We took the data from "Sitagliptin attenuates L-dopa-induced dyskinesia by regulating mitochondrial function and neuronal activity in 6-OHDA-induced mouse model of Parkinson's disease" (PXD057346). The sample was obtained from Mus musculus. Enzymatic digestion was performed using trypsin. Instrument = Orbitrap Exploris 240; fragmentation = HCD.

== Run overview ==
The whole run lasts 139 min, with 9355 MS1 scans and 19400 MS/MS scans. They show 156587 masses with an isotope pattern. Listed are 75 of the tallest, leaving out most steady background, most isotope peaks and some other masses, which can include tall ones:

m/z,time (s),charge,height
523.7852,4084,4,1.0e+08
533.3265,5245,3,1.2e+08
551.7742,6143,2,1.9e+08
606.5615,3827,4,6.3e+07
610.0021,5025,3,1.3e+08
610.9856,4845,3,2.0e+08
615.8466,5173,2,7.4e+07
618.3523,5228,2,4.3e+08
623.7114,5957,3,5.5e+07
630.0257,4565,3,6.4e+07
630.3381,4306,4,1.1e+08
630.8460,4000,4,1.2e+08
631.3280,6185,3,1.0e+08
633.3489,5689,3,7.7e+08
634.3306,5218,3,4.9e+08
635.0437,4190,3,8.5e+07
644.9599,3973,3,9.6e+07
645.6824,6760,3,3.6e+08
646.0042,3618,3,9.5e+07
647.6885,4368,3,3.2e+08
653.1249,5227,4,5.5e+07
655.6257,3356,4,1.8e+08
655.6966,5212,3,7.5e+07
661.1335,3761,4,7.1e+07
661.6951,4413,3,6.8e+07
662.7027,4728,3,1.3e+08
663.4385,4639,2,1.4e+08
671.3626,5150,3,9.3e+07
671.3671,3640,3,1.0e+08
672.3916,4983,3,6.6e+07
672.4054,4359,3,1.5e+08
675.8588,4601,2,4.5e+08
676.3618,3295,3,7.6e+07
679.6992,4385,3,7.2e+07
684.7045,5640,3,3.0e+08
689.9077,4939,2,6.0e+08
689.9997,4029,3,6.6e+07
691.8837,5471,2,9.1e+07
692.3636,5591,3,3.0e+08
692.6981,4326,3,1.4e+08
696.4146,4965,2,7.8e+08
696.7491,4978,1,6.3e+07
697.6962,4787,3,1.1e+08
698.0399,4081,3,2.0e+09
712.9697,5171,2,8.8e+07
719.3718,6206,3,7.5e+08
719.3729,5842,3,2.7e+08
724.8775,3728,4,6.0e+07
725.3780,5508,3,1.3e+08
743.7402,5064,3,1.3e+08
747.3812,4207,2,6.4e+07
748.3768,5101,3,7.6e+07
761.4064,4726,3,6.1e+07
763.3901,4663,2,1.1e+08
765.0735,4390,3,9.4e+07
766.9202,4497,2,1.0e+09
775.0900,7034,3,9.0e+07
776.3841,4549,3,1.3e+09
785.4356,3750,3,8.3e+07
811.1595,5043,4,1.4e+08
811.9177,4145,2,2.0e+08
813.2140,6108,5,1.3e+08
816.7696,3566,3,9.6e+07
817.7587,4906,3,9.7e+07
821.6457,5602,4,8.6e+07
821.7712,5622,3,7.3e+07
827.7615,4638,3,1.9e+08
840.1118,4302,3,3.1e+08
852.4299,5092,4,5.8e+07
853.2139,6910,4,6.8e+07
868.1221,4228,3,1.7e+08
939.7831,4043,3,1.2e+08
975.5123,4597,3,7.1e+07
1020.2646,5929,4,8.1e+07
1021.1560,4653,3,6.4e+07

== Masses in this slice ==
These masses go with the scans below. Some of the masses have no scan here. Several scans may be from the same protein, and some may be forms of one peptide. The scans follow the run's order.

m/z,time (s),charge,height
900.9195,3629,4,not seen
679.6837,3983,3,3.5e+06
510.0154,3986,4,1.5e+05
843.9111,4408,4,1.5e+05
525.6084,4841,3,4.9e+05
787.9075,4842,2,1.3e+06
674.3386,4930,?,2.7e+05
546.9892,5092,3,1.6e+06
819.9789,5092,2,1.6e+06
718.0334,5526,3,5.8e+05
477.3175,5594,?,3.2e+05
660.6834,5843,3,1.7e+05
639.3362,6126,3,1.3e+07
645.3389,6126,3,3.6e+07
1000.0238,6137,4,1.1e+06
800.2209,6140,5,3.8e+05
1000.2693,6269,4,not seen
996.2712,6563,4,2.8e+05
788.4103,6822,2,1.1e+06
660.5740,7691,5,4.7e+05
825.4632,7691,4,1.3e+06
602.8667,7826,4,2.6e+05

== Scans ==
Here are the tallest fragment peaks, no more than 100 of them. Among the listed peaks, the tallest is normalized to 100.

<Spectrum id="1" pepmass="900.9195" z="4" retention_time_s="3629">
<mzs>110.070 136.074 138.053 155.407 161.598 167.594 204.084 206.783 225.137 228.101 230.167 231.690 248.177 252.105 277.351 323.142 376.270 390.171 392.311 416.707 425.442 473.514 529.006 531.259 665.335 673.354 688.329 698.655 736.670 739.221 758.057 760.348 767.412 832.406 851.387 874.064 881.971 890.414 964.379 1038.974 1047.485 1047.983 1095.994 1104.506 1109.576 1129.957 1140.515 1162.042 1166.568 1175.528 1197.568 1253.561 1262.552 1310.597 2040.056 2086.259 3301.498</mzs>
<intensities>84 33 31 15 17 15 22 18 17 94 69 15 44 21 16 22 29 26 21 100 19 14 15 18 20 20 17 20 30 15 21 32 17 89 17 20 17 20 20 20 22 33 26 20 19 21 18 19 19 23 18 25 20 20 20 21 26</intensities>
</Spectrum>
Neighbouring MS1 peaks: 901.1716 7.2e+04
Fragment ions: nothing assigned
Match: unassigned

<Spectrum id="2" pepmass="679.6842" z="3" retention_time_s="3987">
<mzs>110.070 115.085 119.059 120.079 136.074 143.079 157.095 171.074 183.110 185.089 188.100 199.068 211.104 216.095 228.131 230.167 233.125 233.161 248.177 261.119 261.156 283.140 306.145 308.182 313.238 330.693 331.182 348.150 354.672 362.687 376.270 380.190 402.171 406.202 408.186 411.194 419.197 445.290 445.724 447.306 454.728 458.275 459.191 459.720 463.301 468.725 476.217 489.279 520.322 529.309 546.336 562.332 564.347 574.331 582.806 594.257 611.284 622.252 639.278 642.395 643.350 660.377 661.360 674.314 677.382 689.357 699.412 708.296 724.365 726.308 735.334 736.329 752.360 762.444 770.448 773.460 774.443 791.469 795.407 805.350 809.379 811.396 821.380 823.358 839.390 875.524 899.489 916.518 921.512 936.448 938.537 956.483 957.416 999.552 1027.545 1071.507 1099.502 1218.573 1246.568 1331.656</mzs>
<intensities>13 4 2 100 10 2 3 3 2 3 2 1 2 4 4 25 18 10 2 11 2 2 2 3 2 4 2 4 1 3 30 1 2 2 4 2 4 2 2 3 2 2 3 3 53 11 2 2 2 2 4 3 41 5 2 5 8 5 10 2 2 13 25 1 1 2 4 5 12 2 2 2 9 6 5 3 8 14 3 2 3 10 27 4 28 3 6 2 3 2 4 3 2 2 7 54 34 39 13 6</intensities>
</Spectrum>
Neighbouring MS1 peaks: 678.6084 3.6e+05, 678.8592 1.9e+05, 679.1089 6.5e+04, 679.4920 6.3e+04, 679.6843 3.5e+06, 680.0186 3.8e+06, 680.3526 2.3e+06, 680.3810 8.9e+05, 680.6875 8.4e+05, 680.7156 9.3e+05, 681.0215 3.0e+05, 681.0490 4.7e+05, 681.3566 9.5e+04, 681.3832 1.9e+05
Fragment ions:
- imm F, 120.08
- imm Y, 136.07
- internal-SP-CO, 157.10
- internal-SP, 185.09
- internal-NT-CO, 188.10
- internal-NT, 216.10
- internal-IN, 228.13
- tag ion, 230.17
- internal-PY-CO, 233.13
- internal-FI-CO, 233.16
- internal-PY, 261.12
- internal-FI, 261.16
- y4-H2O(2+), 330.69
- y4-NH3(2+), 331.18
- internal-SPY, 348.15
- y1, 376.27
- b3-NH3, 402.17
- internal-PYF, 408.19
- b7-H2O(2+), 411.19
- b3, 419.20
- y2-H2O, 445.29
- b4-NH3, 459.19
- b8-H2O(2+), 459.72
- y2, 463.30
- b8(2+), 468.73
- b4, 476.22
- y3-H2O, 546.34
- y3, 564.35
- a5, 611.28
- b5-NH3, 622.25
- b5, 639.28
- y9(2+), 643.35
- y4-H2O, 660.38
- y4-NH3, 661.36
- a6, 724.37
- b6-NH3, 735.33
- b6, 752.36
- y5-H2O, 773.46
- y5-NH3, 774.44
- y5, 791.47
- a7, 811.40
- b7-H2O, 821.38
- b7, 839.39
- y6-NH3, 921.51
- b8, 936.45
- y6, 938.54
- a9, 1071.51
- b9, 1099.50
- a10, 1218.57
- b10, 1246.57
Match: FDRGYISPYFINTSK(tmt), 99%

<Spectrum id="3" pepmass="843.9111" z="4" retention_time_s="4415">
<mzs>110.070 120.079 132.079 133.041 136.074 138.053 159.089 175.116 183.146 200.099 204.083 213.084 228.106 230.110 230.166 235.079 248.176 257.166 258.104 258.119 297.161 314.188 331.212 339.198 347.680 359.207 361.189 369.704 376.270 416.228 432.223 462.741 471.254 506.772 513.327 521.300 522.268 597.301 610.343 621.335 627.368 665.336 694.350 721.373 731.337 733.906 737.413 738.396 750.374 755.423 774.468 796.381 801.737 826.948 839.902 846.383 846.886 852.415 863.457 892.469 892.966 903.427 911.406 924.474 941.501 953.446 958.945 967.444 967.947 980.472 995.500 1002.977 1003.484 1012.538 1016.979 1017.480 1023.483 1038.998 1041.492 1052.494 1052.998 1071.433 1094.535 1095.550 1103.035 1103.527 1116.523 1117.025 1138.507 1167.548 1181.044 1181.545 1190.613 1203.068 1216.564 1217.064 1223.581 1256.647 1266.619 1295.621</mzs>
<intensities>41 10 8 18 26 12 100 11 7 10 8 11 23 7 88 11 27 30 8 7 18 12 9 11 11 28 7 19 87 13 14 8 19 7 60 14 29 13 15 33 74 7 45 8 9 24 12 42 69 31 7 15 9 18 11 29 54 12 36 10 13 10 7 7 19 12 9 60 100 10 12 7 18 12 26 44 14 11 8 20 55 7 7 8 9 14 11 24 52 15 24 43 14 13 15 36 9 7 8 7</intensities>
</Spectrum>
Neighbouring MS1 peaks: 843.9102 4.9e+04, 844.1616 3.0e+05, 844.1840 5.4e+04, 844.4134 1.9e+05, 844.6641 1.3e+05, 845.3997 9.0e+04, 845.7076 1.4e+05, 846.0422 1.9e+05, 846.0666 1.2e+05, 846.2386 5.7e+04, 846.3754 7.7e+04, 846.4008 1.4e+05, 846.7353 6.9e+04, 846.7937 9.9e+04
Fragment ions:
- imm H, 110.07
- imm C(cam), 133.04
- imm Y, 136.07
- imm W, 159.09
- internal-AQ, 200.10
- internal-PD, 213.08
- internal-QE-CO, 230.11
- tag ion, 230.17
- y2(2+), 257.17
- internal-QE, 258.10
- internal-AW, 258.12
- y3(2+), 314.19
- a1, 331.21
- b1, 359.21
- y4-NH3(2+), 369.70
- y1, 376.27
- y5-NH3(2+), 462.74
- y5(2+), 471.25
- y6(2+), 506.77
- y2, 513.33
- b2, 522.27
- y3-NH3, 610.34
- b3, 621.34
- y3, 627.37
- b11-H2O(2+), 731.34
- y4-H2O, 737.41
- y4-NH3, 738.40
- b4, 750.37
- y4, 755.42
- b13(2+), 846.38
- b13(2+) 13C, 846.89
- b5, 863.46
- y5-NH3, 924.47
- y5, 941.50
- b15(2+), 967.44
- b15(2+) 13C, 967.95
- y6, 1012.54
- b16(2+), 1016.98
- b16(2+) 13C, 1017.48
- b6, 1023.48
- b17(2+), 1052.49
- b18(2+), 1116.52
- b18(2+) 13C, 1117.03
- b7, 1138.51
- b19(2+), 1181.04
- b19(2+) 13C, 1181.55
- b20(2+), 1216.56
- b20(2+) 13C, 1217.06
Match: (tmt)-EYVELC(cam)N(deam)GAGRPDLEVAQEAWQNHK(tmt), 95%

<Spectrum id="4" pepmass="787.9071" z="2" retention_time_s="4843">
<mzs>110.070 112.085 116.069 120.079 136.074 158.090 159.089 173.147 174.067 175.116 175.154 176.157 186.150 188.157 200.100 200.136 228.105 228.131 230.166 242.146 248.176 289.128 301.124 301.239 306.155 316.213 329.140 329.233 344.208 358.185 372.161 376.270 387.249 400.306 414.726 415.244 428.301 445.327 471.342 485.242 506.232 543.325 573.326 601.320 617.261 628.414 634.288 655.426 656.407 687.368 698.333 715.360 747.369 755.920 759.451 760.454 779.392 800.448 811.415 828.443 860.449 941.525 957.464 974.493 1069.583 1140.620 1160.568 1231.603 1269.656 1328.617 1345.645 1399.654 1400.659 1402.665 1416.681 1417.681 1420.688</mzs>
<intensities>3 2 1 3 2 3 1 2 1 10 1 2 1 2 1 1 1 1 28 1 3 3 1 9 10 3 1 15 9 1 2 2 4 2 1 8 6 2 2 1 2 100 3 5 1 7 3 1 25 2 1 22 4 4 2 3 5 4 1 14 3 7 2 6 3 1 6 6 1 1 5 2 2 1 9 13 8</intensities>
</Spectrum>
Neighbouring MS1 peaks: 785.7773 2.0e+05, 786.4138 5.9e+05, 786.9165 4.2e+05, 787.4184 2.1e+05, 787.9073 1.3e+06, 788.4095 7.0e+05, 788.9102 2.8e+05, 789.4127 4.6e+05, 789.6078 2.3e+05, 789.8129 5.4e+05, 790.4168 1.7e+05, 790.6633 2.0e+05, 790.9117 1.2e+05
Fragment ions:
- imm R-NH3, 112.09
- y1-NH3, 158.09
- imm W, 159.09
- y1, 175.12
- tag ion, 230.17
- y2-NH3, 289.13
- y2, 306.16
- a1, 316.21
- internal-QAE, 329.14
- b1, 344.21
- internal-AWN, 372.16
- a2, 387.25
- b2, 415.24
- internal-AWNI, 485.24
- y4, 506.23
- a3, 573.33
- b3, 601.32
- y5-NH3, 617.26
- y5, 634.29
- a4, 687.37
- b4-NH3, 698.33
- b4, 715.36
- y6, 747.37
- prec-NH3(2+), 779.39
- a5, 800.45
- b5-NH3, 811.42
- b5, 828.44
- y7, 860.45
- b6, 941.53
- y8-NH3, 957.46
- y8, 974.49
- b7, 1069.58
- b8, 1140.62
- y9, 1160.57
- y10, 1231.60
- b9, 1269.66
Match: (tmt)-NAWNIIQAEMR, 99%

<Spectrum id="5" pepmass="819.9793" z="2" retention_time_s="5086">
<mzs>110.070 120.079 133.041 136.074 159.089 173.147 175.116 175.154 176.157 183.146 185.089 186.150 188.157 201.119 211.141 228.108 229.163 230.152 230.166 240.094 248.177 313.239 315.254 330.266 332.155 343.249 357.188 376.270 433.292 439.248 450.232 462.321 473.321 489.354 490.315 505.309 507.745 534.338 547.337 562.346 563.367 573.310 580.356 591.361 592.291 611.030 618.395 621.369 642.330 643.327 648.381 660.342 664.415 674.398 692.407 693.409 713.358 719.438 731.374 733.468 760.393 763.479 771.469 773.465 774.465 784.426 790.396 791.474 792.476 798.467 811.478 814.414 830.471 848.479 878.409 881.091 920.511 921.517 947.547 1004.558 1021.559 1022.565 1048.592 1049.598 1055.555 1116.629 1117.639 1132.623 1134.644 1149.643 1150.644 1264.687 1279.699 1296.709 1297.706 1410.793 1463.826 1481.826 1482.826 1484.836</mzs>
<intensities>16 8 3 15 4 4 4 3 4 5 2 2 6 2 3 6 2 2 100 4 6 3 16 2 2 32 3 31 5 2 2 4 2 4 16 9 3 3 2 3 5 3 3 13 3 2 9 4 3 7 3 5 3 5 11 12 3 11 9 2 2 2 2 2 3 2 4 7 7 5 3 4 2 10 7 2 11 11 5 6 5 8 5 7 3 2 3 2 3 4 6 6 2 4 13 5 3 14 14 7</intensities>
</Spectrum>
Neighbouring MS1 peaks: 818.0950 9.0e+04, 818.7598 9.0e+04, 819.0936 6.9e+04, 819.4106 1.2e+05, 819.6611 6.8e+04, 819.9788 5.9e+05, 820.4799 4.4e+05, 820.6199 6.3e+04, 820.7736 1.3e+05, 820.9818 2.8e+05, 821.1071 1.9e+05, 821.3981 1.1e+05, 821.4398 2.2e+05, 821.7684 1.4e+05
Fragment ions:
- imm F, 120.08
- tag ion, 230.17
- a1, 315.25
- b1, 343.25
- y1, 376.27
- a2, 462.32
- b2, 490.32
- y2, 505.31
- a3, 563.37
- b3, 591.36
- y3, 618.40
- a4, 664.42
- b4-H2O, 674.40
- b4, 692.41
- y4, 719.44
- a5, 763.48
- b5-H2O, 773.47
- b5, 791.47
- y5-H2O, 830.47
- y5, 848.48
- b6, 920.51
- b6 13C, 921.52
- y6, 947.55
- b7, 1021.56
- y7, 1048.59
- b8-H2O, 1116.63
- b8, 1134.64
- y8, 1149.64
- y9, 1296.71
Match: (tmt)-LFTTVETLEK(tmt), 99%

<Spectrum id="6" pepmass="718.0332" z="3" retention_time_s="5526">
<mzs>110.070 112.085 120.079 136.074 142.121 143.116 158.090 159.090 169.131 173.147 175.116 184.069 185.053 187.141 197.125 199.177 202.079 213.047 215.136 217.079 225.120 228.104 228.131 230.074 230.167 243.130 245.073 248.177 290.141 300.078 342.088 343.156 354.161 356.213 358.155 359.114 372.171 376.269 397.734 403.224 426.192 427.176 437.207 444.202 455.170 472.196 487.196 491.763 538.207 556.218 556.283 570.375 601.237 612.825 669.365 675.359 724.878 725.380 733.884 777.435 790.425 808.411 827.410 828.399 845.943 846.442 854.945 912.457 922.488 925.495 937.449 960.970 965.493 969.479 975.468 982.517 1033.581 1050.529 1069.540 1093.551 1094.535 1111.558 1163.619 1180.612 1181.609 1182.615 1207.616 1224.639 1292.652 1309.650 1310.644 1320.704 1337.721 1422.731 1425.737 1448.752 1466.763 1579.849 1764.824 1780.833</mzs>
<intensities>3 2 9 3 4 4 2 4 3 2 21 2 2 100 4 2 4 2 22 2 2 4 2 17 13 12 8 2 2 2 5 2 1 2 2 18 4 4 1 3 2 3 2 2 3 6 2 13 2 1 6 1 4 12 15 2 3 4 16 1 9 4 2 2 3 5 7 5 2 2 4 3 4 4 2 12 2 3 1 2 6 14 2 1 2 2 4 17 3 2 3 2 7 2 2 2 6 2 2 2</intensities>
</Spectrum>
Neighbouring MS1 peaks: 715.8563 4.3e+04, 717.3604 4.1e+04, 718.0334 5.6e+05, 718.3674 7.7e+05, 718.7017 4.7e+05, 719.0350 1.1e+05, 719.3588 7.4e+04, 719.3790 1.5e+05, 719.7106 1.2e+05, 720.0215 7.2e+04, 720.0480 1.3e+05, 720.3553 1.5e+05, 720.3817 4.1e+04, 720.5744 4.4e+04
Fragment ions:
- imm R-NH3, 112.09
- imm F, 120.08
- y1-NH3, 158.09
- y1, 175.12
- a2, 187.14
- b2-H2O, 197.13
- internal-ND-CO, 202.08
- b2, 215.14
- internal-DE-CO, 217.08
- internal-EL-H2O, 225.12
- internal-LN, 228.13
- internal-ND, 230.07
- tag ion, 230.17
- internal-EL, 243.13
- internal-DE, 245.07
- y2, 290.14
- internal-LND, 343.16
- internal-ELE-H2O, 354.16
- internal-LEI, 356.21
- internal-DEL, 358.16
- internal-NDE, 359.11
- internal-ELE, 372.17
- y4(2+), 397.73
- b4-H2O, 426.19
- b4-NH3, 427.18
- y3, 437.21
- b4, 444.20
- internal-LNDE, 472.20
- internal-DELE, 487.20
- y6(2+), 491.76
- b5-NH3, 556.22
- y7(2+), 556.28
- y8(2+), 612.83
- y9(2+), 669.37
- internal-EGMK(tmt), 675.36
- y10-H2O(2+), 724.88
- y10-H2O(2+) 13C, 725.38
- y10(2+), 733.88
- y4-NH3, 777.44
- y11(2+), 790.43
- y12-H2O(2+), 845.94
- y12-H2O(2+) 13C, 846.44
- y12(2+), 854.95
- y13(2+), 912.46
- y5, 925.50
- y14-NH3(2+), 960.97
- y6-NH3, 965.49
- y14(2+), 969.48
- y6, 982.52
- y7-H2O, 1093.55
- y7-NH3, 1094.54
- y7, 1111.56
- y8-NH3, 1207.62
- y8, 1224.64
- y9-NH3, 1320.70
- y9, 1337.72
- y10-H2O, 1448.75
- y10, 1466.76
- y11, 1579.85
Match: TLNDELEIIEGMK(tmt)FDR, 99%

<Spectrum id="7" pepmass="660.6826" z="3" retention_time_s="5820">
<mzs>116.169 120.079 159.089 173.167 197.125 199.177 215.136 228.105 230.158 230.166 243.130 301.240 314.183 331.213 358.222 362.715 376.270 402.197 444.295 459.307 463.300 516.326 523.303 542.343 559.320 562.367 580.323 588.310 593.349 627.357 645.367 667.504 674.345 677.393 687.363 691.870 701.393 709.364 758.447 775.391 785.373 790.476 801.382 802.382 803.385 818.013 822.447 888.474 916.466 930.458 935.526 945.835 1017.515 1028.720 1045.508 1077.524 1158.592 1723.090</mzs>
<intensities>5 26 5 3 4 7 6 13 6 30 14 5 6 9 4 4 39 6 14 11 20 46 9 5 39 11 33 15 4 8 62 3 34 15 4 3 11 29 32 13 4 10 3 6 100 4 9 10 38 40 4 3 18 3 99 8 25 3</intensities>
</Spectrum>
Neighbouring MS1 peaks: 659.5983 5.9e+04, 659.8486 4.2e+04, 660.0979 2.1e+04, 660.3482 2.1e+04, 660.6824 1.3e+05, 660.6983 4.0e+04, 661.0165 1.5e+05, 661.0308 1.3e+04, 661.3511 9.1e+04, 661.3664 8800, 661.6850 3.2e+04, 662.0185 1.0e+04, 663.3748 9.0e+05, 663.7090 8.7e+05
Fragment ions:
- internal-EL-CO, 215.14
- tag ion, 230.17
- internal-EL, 243.13
- b1, 331.21
- y1, 376.27
- b2, 444.30
- y2-CH4SO, 459.31
- y3-CH4SO, 516.33
- y2, 523.30
- b3, 559.32
- y3, 580.32
- y4-CH4SO, 645.37
- b4, 674.35
- y4, 709.36
- y5-CH4SO, 758.45
- a5, 775.39
- b5-H2O, 785.37
- b5, 803.39
- y5, 822.45
- a6, 888.47
- b6, 916.47
- y6, 935.53
- a7, 1017.52
- b7, 1045.51
- b8, 1158.59
Match: (tmt)-TLN(deam)DELEIIEGM(ox)K(tmt), 99%

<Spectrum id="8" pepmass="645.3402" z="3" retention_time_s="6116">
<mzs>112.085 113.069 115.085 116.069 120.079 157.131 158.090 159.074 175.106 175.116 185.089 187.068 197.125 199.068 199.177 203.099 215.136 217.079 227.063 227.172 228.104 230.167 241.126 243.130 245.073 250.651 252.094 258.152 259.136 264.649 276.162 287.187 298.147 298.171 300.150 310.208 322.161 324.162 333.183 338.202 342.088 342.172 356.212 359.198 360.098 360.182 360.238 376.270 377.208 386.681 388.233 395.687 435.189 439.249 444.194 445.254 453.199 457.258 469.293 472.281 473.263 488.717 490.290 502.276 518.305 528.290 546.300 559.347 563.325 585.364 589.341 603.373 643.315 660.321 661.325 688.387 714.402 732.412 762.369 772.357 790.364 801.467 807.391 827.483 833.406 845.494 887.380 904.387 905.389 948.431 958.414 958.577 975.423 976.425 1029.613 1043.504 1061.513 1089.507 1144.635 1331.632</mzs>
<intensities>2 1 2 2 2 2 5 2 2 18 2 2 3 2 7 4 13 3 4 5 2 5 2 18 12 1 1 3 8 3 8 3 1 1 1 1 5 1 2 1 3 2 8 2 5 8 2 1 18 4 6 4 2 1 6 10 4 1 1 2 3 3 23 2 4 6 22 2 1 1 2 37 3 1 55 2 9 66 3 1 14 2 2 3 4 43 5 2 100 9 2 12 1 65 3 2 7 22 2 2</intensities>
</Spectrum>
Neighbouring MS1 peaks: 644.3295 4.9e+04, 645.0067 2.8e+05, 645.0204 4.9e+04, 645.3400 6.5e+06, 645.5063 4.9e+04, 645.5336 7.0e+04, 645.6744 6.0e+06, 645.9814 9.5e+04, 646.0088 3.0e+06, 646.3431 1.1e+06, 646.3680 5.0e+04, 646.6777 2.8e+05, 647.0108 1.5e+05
Fragment ions:
- imm R-NH3, 112.09
- y1-NH3, 158.09
- internal-TG, 159.07
- internal-TT-CO, 175.11
- y1, 175.12
- internal-TT-H2O, 185.09
- internal-DA, 187.07
- internal-LT-H2O, 197.13
- internal-TD-H2O, 199.07
- internal-LI-CO, 199.18
- internal-TT, 203.10
- internal-LT, 215.14
- internal-TD, 217.08
- internal-DE-H2O, 227.06
- internal-LI, 227.17
- tag ion, 230.17
- internal-IE, 243.13
- internal-DE, 245.07
- y2-H2O, 258.15
- y2-NH3, 259.14
- y2, 276.16
- b1, 287.19
- internal-DAL, 300.15
- internal-LIE-H2O, 338.20
- internal-DED-H2O, 342.09
- internal-LIE, 356.21
- y3-H2O, 359.20
- internal-DED, 360.10
- y3-NH3, 360.18
- a2, 360.24
- y3, 377.21
- b2, 388.23
- b3, 445.25
- internal-EILT, 457.26
- internal-LIEI, 469.29
- y4-H2O, 472.28
- y4-NH3, 473.26
- y4, 490.29
- a4, 518.31
- b4-H2O, 528.29
- b4, 546.30
- y5-H2O, 585.36
- y5, 603.37
- b5-H2O, 643.32
- b5, 661.33
- y6-H2O, 714.40
- y6, 732.41
- a6, 762.37
- b6-H2O, 772.36
- b6, 790.36
- y7-H2O, 827.48
- y7, 845.49
- b7-H2O, 887.38
- b7, 905.39
- a8, 948.43
- b8-H2O, 958.41
- y8, 958.58
- b8, 976.43
- y9, 1029.61
- a9, 1061.51
- b9, 1089.51
- y10, 1144.64
- b11, 1331.63
Match: (tmt)-GTGTDEDALIEILTTR, 99%

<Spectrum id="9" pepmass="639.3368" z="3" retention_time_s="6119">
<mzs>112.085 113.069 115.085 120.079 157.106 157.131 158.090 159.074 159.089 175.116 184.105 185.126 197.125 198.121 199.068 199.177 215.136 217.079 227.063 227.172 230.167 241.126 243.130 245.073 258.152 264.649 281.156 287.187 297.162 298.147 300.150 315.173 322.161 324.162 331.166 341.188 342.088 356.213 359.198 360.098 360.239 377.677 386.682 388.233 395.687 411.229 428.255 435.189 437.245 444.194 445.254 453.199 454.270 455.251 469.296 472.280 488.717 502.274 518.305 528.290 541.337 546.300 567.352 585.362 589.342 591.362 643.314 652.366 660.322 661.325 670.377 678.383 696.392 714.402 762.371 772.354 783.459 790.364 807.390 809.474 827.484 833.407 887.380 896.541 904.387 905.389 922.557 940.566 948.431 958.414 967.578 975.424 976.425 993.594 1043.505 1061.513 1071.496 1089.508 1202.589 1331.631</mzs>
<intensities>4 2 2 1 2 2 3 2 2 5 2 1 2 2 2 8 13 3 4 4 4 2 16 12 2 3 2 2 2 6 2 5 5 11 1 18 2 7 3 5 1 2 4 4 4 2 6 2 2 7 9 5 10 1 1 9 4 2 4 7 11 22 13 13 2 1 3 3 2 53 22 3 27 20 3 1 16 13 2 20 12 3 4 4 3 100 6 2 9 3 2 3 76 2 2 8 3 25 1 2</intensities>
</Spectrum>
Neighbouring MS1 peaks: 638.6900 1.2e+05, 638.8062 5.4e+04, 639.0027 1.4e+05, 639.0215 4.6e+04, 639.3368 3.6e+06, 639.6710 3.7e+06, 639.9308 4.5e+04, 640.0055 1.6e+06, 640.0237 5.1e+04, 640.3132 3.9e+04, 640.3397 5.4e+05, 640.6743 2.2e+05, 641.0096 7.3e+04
Against scan 8, the neutral mass is about 18.01 Da lighter. Shared peaks include scan 8's b4, b5, b6, b7, b8, b9, b11 and y1. Shifted by that mass: that scan's y2 to 258.15, y3 to 359.20, y4 to 472.28, y5 to 585.36, y6 to 714.40.
Fragment ions:
- imm R-NH3, 112.09
- y1-H2O, 157.11
- internal-AL-CO, 157.13
- y1-NH3, 158.09
- internal-TG, 159.07
- y1, 175.12
- internal-AL, 185.13
- internal-LT-H2O, 197.13
- internal-TD-H2O, 199.07
- internal-LI-CO, 199.18
- internal-LT, 215.14
- internal-TD, 217.08
- internal-DE-H2O, 227.06
- internal-LI, 227.17
- tag ion, 230.17
- y2-NH3, 241.13
- internal-IE, 243.13
- internal-DE, 245.07
- y2, 258.15
- b1, 287.19
- internal-DAL, 300.15
- y3-H2O, 341.19
- internal-DED-H2O, 342.09
- internal-LIE, 356.21
- y3, 359.20
- internal-DED, 360.10
- a2, 360.24
- b2, 388.23
- b3, 445.25
- y4-H2O, 454.27
- y4-NH3, 455.25
- internal-LIEI, 469.30
- y4, 472.28
- a4, 518.31
- b4-H2O, 528.29
- b4, 546.30
- y5-H2O, 567.35
- y5, 585.36
- b5-H2O, 643.31
- b5, 661.33
- y6-H2O, 696.39
- y6, 714.40
- a6, 762.37
- b6-H2O, 772.35
- b6, 790.36
- y7-H2O, 809.47
- y7, 827.48
- b7-H2O, 887.38
- b7, 905.39
- y8-H2O, 922.56
- y8, 940.57
- a8, 948.43
- b8-H2O, 958.41
- b8, 976.43
- y9-H2O, 993.59
- a9, 1061.51
- b9-H2O, 1071.50
- b9, 1089.51
- b10, 1202.59
- b11, 1331.63
Match: (tmt)-GTGTDEDALIEILTT(-h2o)R, 90%

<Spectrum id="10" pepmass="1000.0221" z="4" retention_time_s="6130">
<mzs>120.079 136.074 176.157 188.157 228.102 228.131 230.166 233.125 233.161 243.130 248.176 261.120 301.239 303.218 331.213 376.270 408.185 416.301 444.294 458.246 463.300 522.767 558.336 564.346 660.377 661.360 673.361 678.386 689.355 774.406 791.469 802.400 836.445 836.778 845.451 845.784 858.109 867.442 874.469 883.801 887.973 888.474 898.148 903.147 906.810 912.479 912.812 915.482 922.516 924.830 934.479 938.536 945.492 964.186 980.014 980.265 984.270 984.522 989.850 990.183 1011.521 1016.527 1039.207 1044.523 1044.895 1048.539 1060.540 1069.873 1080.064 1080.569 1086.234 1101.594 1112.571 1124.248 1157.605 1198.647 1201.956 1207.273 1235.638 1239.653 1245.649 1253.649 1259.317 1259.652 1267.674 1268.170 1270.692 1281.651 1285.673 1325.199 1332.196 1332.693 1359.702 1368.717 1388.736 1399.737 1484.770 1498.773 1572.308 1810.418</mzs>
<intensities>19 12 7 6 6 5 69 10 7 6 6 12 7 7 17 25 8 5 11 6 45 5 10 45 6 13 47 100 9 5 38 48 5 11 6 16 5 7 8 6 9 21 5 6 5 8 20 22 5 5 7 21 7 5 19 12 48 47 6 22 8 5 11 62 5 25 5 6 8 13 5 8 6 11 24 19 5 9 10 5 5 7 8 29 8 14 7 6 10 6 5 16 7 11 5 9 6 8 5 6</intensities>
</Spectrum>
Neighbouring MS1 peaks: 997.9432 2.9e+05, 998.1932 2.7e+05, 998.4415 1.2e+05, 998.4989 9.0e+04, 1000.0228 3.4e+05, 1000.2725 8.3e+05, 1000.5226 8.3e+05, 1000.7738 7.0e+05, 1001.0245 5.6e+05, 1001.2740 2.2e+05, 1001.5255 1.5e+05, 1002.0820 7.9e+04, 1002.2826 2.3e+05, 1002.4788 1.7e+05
Against scan 2, the neutral mass is about 1960.03 Da heavier. Recurring here: scan 2's y1, y2, y3, y5 and y6.
Fragment ions:
- imm F, 120.08
- imm Y, 136.07
- internal-LN, 228.13
- tag ion, 230.17
- internal-PY-CO, 233.13
- internal-EL, 243.13
- internal-PY, 261.12
- a1, 303.22
- b1, 331.21
- y1, 376.27
- internal-PYF, 408.19
- a2, 416.30
- b2, 444.29
- y2, 463.30
- b3, 558.34
- y3, 564.35
- y4-H2O, 660.38
- y4-NH3, 661.36
- b4, 673.36
- y4, 678.39
- a5, 774.41
- y5, 791.47
- b5, 802.40
- y13(2+), 887.97
- b6, 915.48
- y6, 938.54
- y14(2+), 945.49
- a7, 1016.53
- b7, 1044.52
- y7, 1101.59
- b8, 1157.61
- y8, 1198.65
- y9-H2O, 1267.67
- b9, 1270.69
- y9, 1285.67
- b10, 1399.74
Match: (tmt)-TLNDELEIIEGM(ox)K(tmt)FDRGYISPYFINTSK(tmt), 99%

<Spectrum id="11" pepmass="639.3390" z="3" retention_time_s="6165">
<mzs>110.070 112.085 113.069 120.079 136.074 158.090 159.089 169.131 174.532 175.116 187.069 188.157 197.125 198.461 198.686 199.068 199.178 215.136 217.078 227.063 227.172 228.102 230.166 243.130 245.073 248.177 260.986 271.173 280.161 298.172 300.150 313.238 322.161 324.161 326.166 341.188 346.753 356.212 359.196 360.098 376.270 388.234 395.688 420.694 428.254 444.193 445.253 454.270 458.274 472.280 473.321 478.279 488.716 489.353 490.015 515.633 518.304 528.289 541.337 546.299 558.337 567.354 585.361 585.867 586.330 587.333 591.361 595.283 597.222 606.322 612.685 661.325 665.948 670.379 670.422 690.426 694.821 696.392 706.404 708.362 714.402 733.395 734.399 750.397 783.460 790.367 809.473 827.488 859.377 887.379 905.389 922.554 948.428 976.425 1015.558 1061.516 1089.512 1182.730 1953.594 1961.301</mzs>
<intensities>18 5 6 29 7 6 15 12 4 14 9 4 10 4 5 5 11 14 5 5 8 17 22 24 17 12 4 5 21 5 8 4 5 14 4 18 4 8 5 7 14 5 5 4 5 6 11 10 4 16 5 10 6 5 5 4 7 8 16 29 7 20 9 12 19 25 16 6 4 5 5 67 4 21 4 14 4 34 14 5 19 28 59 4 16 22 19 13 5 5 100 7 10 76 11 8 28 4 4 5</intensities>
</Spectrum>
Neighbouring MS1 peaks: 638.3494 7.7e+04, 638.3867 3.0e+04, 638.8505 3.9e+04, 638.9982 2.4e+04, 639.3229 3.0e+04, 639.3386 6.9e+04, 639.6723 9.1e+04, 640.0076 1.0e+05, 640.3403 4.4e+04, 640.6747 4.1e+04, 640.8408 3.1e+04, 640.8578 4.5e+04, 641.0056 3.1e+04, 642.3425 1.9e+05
Fragment ions:
- imm R-NH3, 112.09
- y1-NH3, 158.09
- internal-LT(-h2o)-CO, 169.13
- y1, 175.12
- internal-DA, 187.07
- internal-LT(-h2o), 197.13
- internal-TD-H2O, 199.07
- internal-LI-CO, 199.18
- internal-IE-CO, 215.14
- internal-TD, 217.08
- internal-DE-H2O, 227.06
- internal-LI, 227.17
- tag ion, 230.17
- internal-IE, 243.13
- internal-DE, 245.07
- internal-LT(-h2o)T-H2O, 280.16
- internal-LT(-h2o)T, 298.17
- internal-DAL, 300.15
- y3-H2O, 341.19
- internal-LIE, 356.21
- y3, 359.20
- internal-DED, 360.10
- b2, 388.23
- b3, 445.25
- y4-H2O, 454.27
- y4, 472.28
- a4, 518.30
- b4-H2O, 528.29
- b4, 546.30
- y5-H2O, 567.35
- y5, 585.36
- b5, 661.33
- y6-H2O, 696.39
- y6, 714.40
- b6, 790.37
- y7-H2O, 809.47
- y7, 827.49
- b7-H2O, 887.38
- b7, 905.39
- y8-H2O, 922.55
- a8, 948.43
- b8, 976.43
- a9, 1061.52
- b9, 1089.51
Match: (tmt)-GTGTDEDALIEILT(-h2o)TR, 45% or (tmt)-GTGTDEDALIEILTT(-h2o)R, 45%

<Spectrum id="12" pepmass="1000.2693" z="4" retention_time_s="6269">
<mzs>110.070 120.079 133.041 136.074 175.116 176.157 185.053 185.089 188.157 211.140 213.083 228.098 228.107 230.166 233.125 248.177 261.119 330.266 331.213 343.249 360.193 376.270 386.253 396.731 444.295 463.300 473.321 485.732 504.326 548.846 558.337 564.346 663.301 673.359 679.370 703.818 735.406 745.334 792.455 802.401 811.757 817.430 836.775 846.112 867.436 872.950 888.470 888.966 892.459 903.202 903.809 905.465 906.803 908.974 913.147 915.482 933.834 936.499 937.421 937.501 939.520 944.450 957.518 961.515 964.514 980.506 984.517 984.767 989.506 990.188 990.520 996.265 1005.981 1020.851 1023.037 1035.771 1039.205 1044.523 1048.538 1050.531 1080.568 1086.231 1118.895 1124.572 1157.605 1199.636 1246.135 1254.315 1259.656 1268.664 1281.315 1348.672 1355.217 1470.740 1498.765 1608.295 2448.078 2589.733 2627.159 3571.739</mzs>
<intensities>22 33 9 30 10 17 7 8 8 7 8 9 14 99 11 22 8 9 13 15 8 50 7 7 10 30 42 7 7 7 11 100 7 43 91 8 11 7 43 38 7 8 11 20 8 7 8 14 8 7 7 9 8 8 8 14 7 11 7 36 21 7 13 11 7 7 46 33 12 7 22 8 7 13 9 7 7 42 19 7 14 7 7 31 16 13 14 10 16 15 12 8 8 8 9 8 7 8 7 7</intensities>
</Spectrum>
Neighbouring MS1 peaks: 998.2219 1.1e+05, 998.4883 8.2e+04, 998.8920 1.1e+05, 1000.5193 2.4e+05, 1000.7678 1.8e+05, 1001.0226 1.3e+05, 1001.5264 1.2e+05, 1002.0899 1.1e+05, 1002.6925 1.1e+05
Against scan 10, the neutral mass is about 0.99 Da heavier. Recurring here: scan 10's b4, b5, b6, b7, b8, y1, y2 and y3. Moved by the same mass, divided by the ion's charge: that scan's y4 to 679.37, y5 to 792.46, y6 to 939.52, y8 to 1199.64, y13(2+) to 888.47.
Fragment ions:
- imm F, 120.08
- imm Y, 136.07
- tag ion, 230.17
- b1, 331.21
- y1, 376.27
- y5(2+), 396.73
- b2, 444.30
- y2, 463.30
- b3, 558.34
- y3, 564.35
- b4, 673.36
- y4, 679.37
- y5, 792.46
- b5, 802.40
- y13(2+), 888.47
- y13(2+) 13C, 888.97
- b6, 915.48
- y6, 939.52
- b7, 1044.52
- b8, 1157.61
- y8, 1199.64
- y9-H2O, 1268.66
Match: (tmt)-TLNDELEIIEGM(ox)K(tmt)FDRGYISPYFIN(deam)TSK(tmt), 99%

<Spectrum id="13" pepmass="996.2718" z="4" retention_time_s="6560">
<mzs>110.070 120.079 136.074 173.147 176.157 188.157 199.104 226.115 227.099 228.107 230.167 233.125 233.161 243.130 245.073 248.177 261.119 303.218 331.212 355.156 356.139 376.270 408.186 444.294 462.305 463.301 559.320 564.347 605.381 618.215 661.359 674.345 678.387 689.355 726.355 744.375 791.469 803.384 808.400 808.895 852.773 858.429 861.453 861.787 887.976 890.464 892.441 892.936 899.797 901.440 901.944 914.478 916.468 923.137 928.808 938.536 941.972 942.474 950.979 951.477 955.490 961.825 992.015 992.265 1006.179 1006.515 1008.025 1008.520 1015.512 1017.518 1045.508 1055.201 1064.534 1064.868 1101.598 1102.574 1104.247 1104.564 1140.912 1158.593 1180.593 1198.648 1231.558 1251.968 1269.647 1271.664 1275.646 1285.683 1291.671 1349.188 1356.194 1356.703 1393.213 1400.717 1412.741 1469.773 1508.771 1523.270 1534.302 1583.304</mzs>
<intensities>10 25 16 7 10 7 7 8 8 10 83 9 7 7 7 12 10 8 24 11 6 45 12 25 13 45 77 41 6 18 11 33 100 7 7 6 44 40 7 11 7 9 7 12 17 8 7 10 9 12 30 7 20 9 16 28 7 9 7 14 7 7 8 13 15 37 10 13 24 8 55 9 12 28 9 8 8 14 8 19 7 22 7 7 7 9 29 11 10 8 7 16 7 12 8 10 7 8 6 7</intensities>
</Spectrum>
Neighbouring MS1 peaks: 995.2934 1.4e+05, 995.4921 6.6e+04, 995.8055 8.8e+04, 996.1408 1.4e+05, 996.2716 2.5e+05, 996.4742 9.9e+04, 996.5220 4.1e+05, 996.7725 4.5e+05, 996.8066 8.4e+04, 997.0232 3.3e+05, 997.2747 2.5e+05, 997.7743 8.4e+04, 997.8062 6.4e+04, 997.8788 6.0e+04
Against scan 12, this peptide measures about 15.99 Da lighter. Shared peaks include scan 12's b1, b2, y1, y2 and y3.
Fragment ions:
- imm F, 120.08
- imm Y, 136.07
- tag ion, 230.17
- internal-PY-CO, 233.13
- internal-EL, 243.13
- internal-DE, 245.07
- internal-PY, 261.12
- a1, 303.22
- b1, 331.21
- y1, 376.27
- internal-PYF, 408.19
- b2, 444.29
- y2, 463.30
- b3, 559.32
- y3, 564.35
- y4-NH3, 661.36
- b4, 674.35
- y4, 678.39
- y5, 791.47
- b5, 803.38
- y18(3+), 861.45
- y18(3+) 13C, 861.79
- y13(2+), 887.98
- b19(3+), 899.80
- b6, 916.47
- b20(3+), 928.81
- y6, 938.54
- prec-NH3(4+), 992.02
- prec-NH3(4+) 13C, 992.27
- b22(3+), 1015.51
- a7, 1017.52
- b7, 1045.51
- b23(3+), 1064.53
- b23(3+) 13C, 1064.87
- y7, 1101.60
- b15(2+), 1104.56
- b8, 1158.59
- y8, 1198.65
- b9, 1271.66
- y9, 1285.68
- y18(2+), 1291.67
- b19(2+), 1349.19
- y19(2+), 1356.19
- y19(2+) 13C, 1356.70
- b10, 1400.72
- y20(2+), 1412.74
Match: (tmt)-TLN(deam)DELEIIEGMK(tmt)FDRGYISPYFINTSK(tmt), 99%

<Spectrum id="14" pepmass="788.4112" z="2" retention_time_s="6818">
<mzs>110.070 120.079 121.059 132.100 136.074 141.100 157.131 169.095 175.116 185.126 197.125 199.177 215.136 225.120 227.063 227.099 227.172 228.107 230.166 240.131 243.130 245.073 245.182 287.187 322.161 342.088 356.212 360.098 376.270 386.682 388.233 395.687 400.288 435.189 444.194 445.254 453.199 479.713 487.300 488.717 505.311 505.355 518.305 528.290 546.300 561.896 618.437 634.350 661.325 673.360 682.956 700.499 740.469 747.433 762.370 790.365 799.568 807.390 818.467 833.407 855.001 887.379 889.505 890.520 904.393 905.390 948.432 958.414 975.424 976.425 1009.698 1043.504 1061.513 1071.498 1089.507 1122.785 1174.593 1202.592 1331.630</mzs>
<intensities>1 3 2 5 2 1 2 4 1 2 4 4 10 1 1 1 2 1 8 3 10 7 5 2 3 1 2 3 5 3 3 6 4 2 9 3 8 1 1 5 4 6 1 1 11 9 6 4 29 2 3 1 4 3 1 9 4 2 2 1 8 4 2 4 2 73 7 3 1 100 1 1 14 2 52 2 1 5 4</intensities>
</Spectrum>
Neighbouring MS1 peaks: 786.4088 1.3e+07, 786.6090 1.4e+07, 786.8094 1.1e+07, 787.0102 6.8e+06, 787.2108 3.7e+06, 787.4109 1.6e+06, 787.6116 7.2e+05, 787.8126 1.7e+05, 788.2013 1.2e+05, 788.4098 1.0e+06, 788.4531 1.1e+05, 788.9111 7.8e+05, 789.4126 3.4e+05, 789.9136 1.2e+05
Against scan 8, this peptide measures about 358.19 Da lighter. Recurring here: scan 8's b3, b4, b5, b6, b7, b8, b9 and b11. Shifted by that mass: that scan's y4 to 132.10 (y1 here), y5 to 245.18 (y2 here), y7 to 487.30 (y4 here).
Fragment ions:
- y1, 132.10
- internal-AL-CO, 157.13
- internal-AL, 185.13
- internal-IE-CO, 215.14
- internal-IE-H2O, 225.12
- internal-DE-H2O, 227.06
- y2-H2O, 227.17
- tag ion, 230.17
- internal-IE, 243.13
- internal-DE, 245.07
- y2, 245.18
- b1, 287.19
- internal-DED-H2O, 342.09
- y3-H2O, 356.21
- internal-DED, 360.10
- b2, 388.23
- b3, 445.25
- y4, 487.30
- a4, 518.31
- b4-H2O, 528.29
- b4, 546.30
- b5, 661.33
- a6, 762.37
- b6, 790.37
- b7-H2O, 887.38
- b7, 905.39
- a8, 948.43
- b8-H2O, 958.41
- b8, 976.43
- a9, 1061.51
- b9-H2O, 1071.50
- b9, 1089.51
- a10, 1174.59
- b10, 1202.59
- b11, 1331.63
Match: (tmt)-GTGTDEDALIEIL, 99%

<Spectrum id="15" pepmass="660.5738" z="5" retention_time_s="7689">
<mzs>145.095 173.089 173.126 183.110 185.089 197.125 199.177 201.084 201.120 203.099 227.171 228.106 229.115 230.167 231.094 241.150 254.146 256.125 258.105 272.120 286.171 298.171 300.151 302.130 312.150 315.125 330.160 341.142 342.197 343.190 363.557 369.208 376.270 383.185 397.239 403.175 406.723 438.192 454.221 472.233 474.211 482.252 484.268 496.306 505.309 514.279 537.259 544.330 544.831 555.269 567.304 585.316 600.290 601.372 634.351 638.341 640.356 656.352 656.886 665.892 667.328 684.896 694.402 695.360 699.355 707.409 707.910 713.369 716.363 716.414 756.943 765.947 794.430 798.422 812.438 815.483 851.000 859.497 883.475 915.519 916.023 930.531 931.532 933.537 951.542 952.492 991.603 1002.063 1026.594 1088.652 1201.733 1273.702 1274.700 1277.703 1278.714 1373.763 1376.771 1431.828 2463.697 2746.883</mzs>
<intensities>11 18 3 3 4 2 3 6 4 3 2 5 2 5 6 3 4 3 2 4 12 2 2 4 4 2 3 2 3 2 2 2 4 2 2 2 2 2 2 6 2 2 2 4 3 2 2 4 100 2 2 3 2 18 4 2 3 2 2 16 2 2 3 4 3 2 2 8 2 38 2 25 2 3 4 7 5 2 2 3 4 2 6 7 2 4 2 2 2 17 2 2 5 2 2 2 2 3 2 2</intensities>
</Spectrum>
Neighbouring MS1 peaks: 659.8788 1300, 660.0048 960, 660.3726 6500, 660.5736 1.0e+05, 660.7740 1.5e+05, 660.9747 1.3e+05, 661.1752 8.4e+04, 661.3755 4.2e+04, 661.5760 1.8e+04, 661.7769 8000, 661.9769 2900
Fragment ions:
- a2, 145.10
- b2, 173.09
- internal-SL-CO, 173.13
- internal-SL-H2O, 183.11
- internal-TT-H2O, 185.09
- internal-LL-CO, 199.18
- internal-AE, 201.08
- internal-SL, 201.12
- internal-TT, 203.10
- internal-LL, 227.17
- internal-LD, 229.12
- tag ion, 230.17
- internal-TE, 231.09
- internal-DAA, 258.11
- internal-AEA, 272.12
- b3, 286.17
- internal-LDA, 300.15
- internal-TAE, 302.13
- internal-VTE-H2O, 312.15
- internal-DAAG, 315.13
- internal-VTE, 330.16
- internal-LLD, 342.20
- y5(3+), 363.56
- y1, 376.27
- internal-TTAE, 403.18
- y4(2+), 496.31
- y2, 505.31
- b5, 514.28
- y5(2+), 544.83
- b6-H2O, 567.30
- b6, 585.32
- y6(2+), 601.37
- y3, 634.35
- b7-H2O, 638.34
- b7, 656.35
- y7-H2O(2+), 656.89
- y7(2+), 665.89
- b8-H2O, 695.36
- y8-H2O(2+), 707.41
- y8-H2O(2+) 13C, 707.91
- b8, 713.37
- y8(2+), 716.41
- y9-H2O(2+), 756.94
- y9(2+), 765.95
- b9-H2O, 794.43
- b9, 812.44
- y10(2+), 815.48
- y11(2+), 851.00
- b10, 883.48
- y12(2+), 915.52
- y12(2+) 13C, 916.02
- b11-H2O, 952.49
- y4, 991.60
- y5, 1088.65
- y6, 1201.73
- y8, 1431.83
Match: TALLDAAGVASLLTTAEAVVTEIPK(tmt)EEK(tmt), 99%

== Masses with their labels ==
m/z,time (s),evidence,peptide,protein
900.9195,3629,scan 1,unknown,-
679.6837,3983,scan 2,FDRGYISPYFINTSK(tmt),Hspd1
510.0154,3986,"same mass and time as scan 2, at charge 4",FDRGYISPYFINTSK(tmt),Hspd1
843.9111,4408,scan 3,(tmt)-EYVELC(cam)N(deam)GAGRPDLEVAQEAWQNHK(tmt),Usp11
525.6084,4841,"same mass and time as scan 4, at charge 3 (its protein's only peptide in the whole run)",(tmt)-NAWNIIQAEMR,Tspan9 (rests on one peptide)
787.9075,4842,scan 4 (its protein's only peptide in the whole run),(tmt)-NAWNIIQAEMR,Tspan9 (rests on one peptide)
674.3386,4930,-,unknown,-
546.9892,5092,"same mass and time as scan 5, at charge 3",(tmt)-LFTTVETLEK(tmt),Usp11
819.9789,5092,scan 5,(tmt)-LFTTVETLEK(tmt),Usp11
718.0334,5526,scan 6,TLNDELEIIEGMK(tmt)FDR,Hspd1
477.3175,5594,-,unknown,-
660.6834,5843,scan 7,(tmt)-TLN(deam)DELEIIEGM(ox)K(tmt),Hspd1
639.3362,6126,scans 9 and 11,(tmt)-GTGTDEDALIEILTT(-h2o)R,Anxa3
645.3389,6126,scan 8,(tmt)-GTGTDEDALIEILTTR,Anxa3
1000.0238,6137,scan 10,(tmt)-TLNDELEIIEGM(ox)K(tmt)FDRGYISPYFINTSK(tmt),Hspd1
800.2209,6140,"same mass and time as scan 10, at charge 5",(tmt)-TLNDELEIIEGM(ox)K(tmt)FDRGYISPYFINTSK(tmt),Hspd1
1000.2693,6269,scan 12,(tmt)-TLNDELEIIEGM(ox)K(tmt)FDRGYISPYFIN(deam)TSK(tmt),Hspd1
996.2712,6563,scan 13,(tmt)-TLN(deam)DELEIIEGMK(tmt)FDRGYISPYFINTSK(tmt),Hspd1
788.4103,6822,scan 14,(tmt)-GTGTDEDALIEIL,Anxa3
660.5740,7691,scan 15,TALLDAAGVASLLTTAEAVVTEIPK(tmt)EEK(tmt),Hspd1
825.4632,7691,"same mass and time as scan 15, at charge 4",TALLDAAGVASLLTTAEAVVTEIPK(tmt)EEK(tmt),Hspd1
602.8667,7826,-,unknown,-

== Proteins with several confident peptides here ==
- Scans 2, 6, 7, 10, 12, 13 and 15: 5 peptides of 60 kDa heat shock protein, mitochondrial (Hspd1, P63038). These scans cover residues 206-233 and 527-554 of its 573 residues.
- Scans 3 and 5: 2 peptides of Ubiquitin carboxyl-terminal hydrolase 11 (Usp11, Q99K46). These scans cover residues 371-395 and 746-755 of its 921 residues.
- Scans 8, 9, 11 and 14: 2 peptides of Annexin A3 (Anxa3, O35639). These scans cover residues 105-120 of its 323 residues.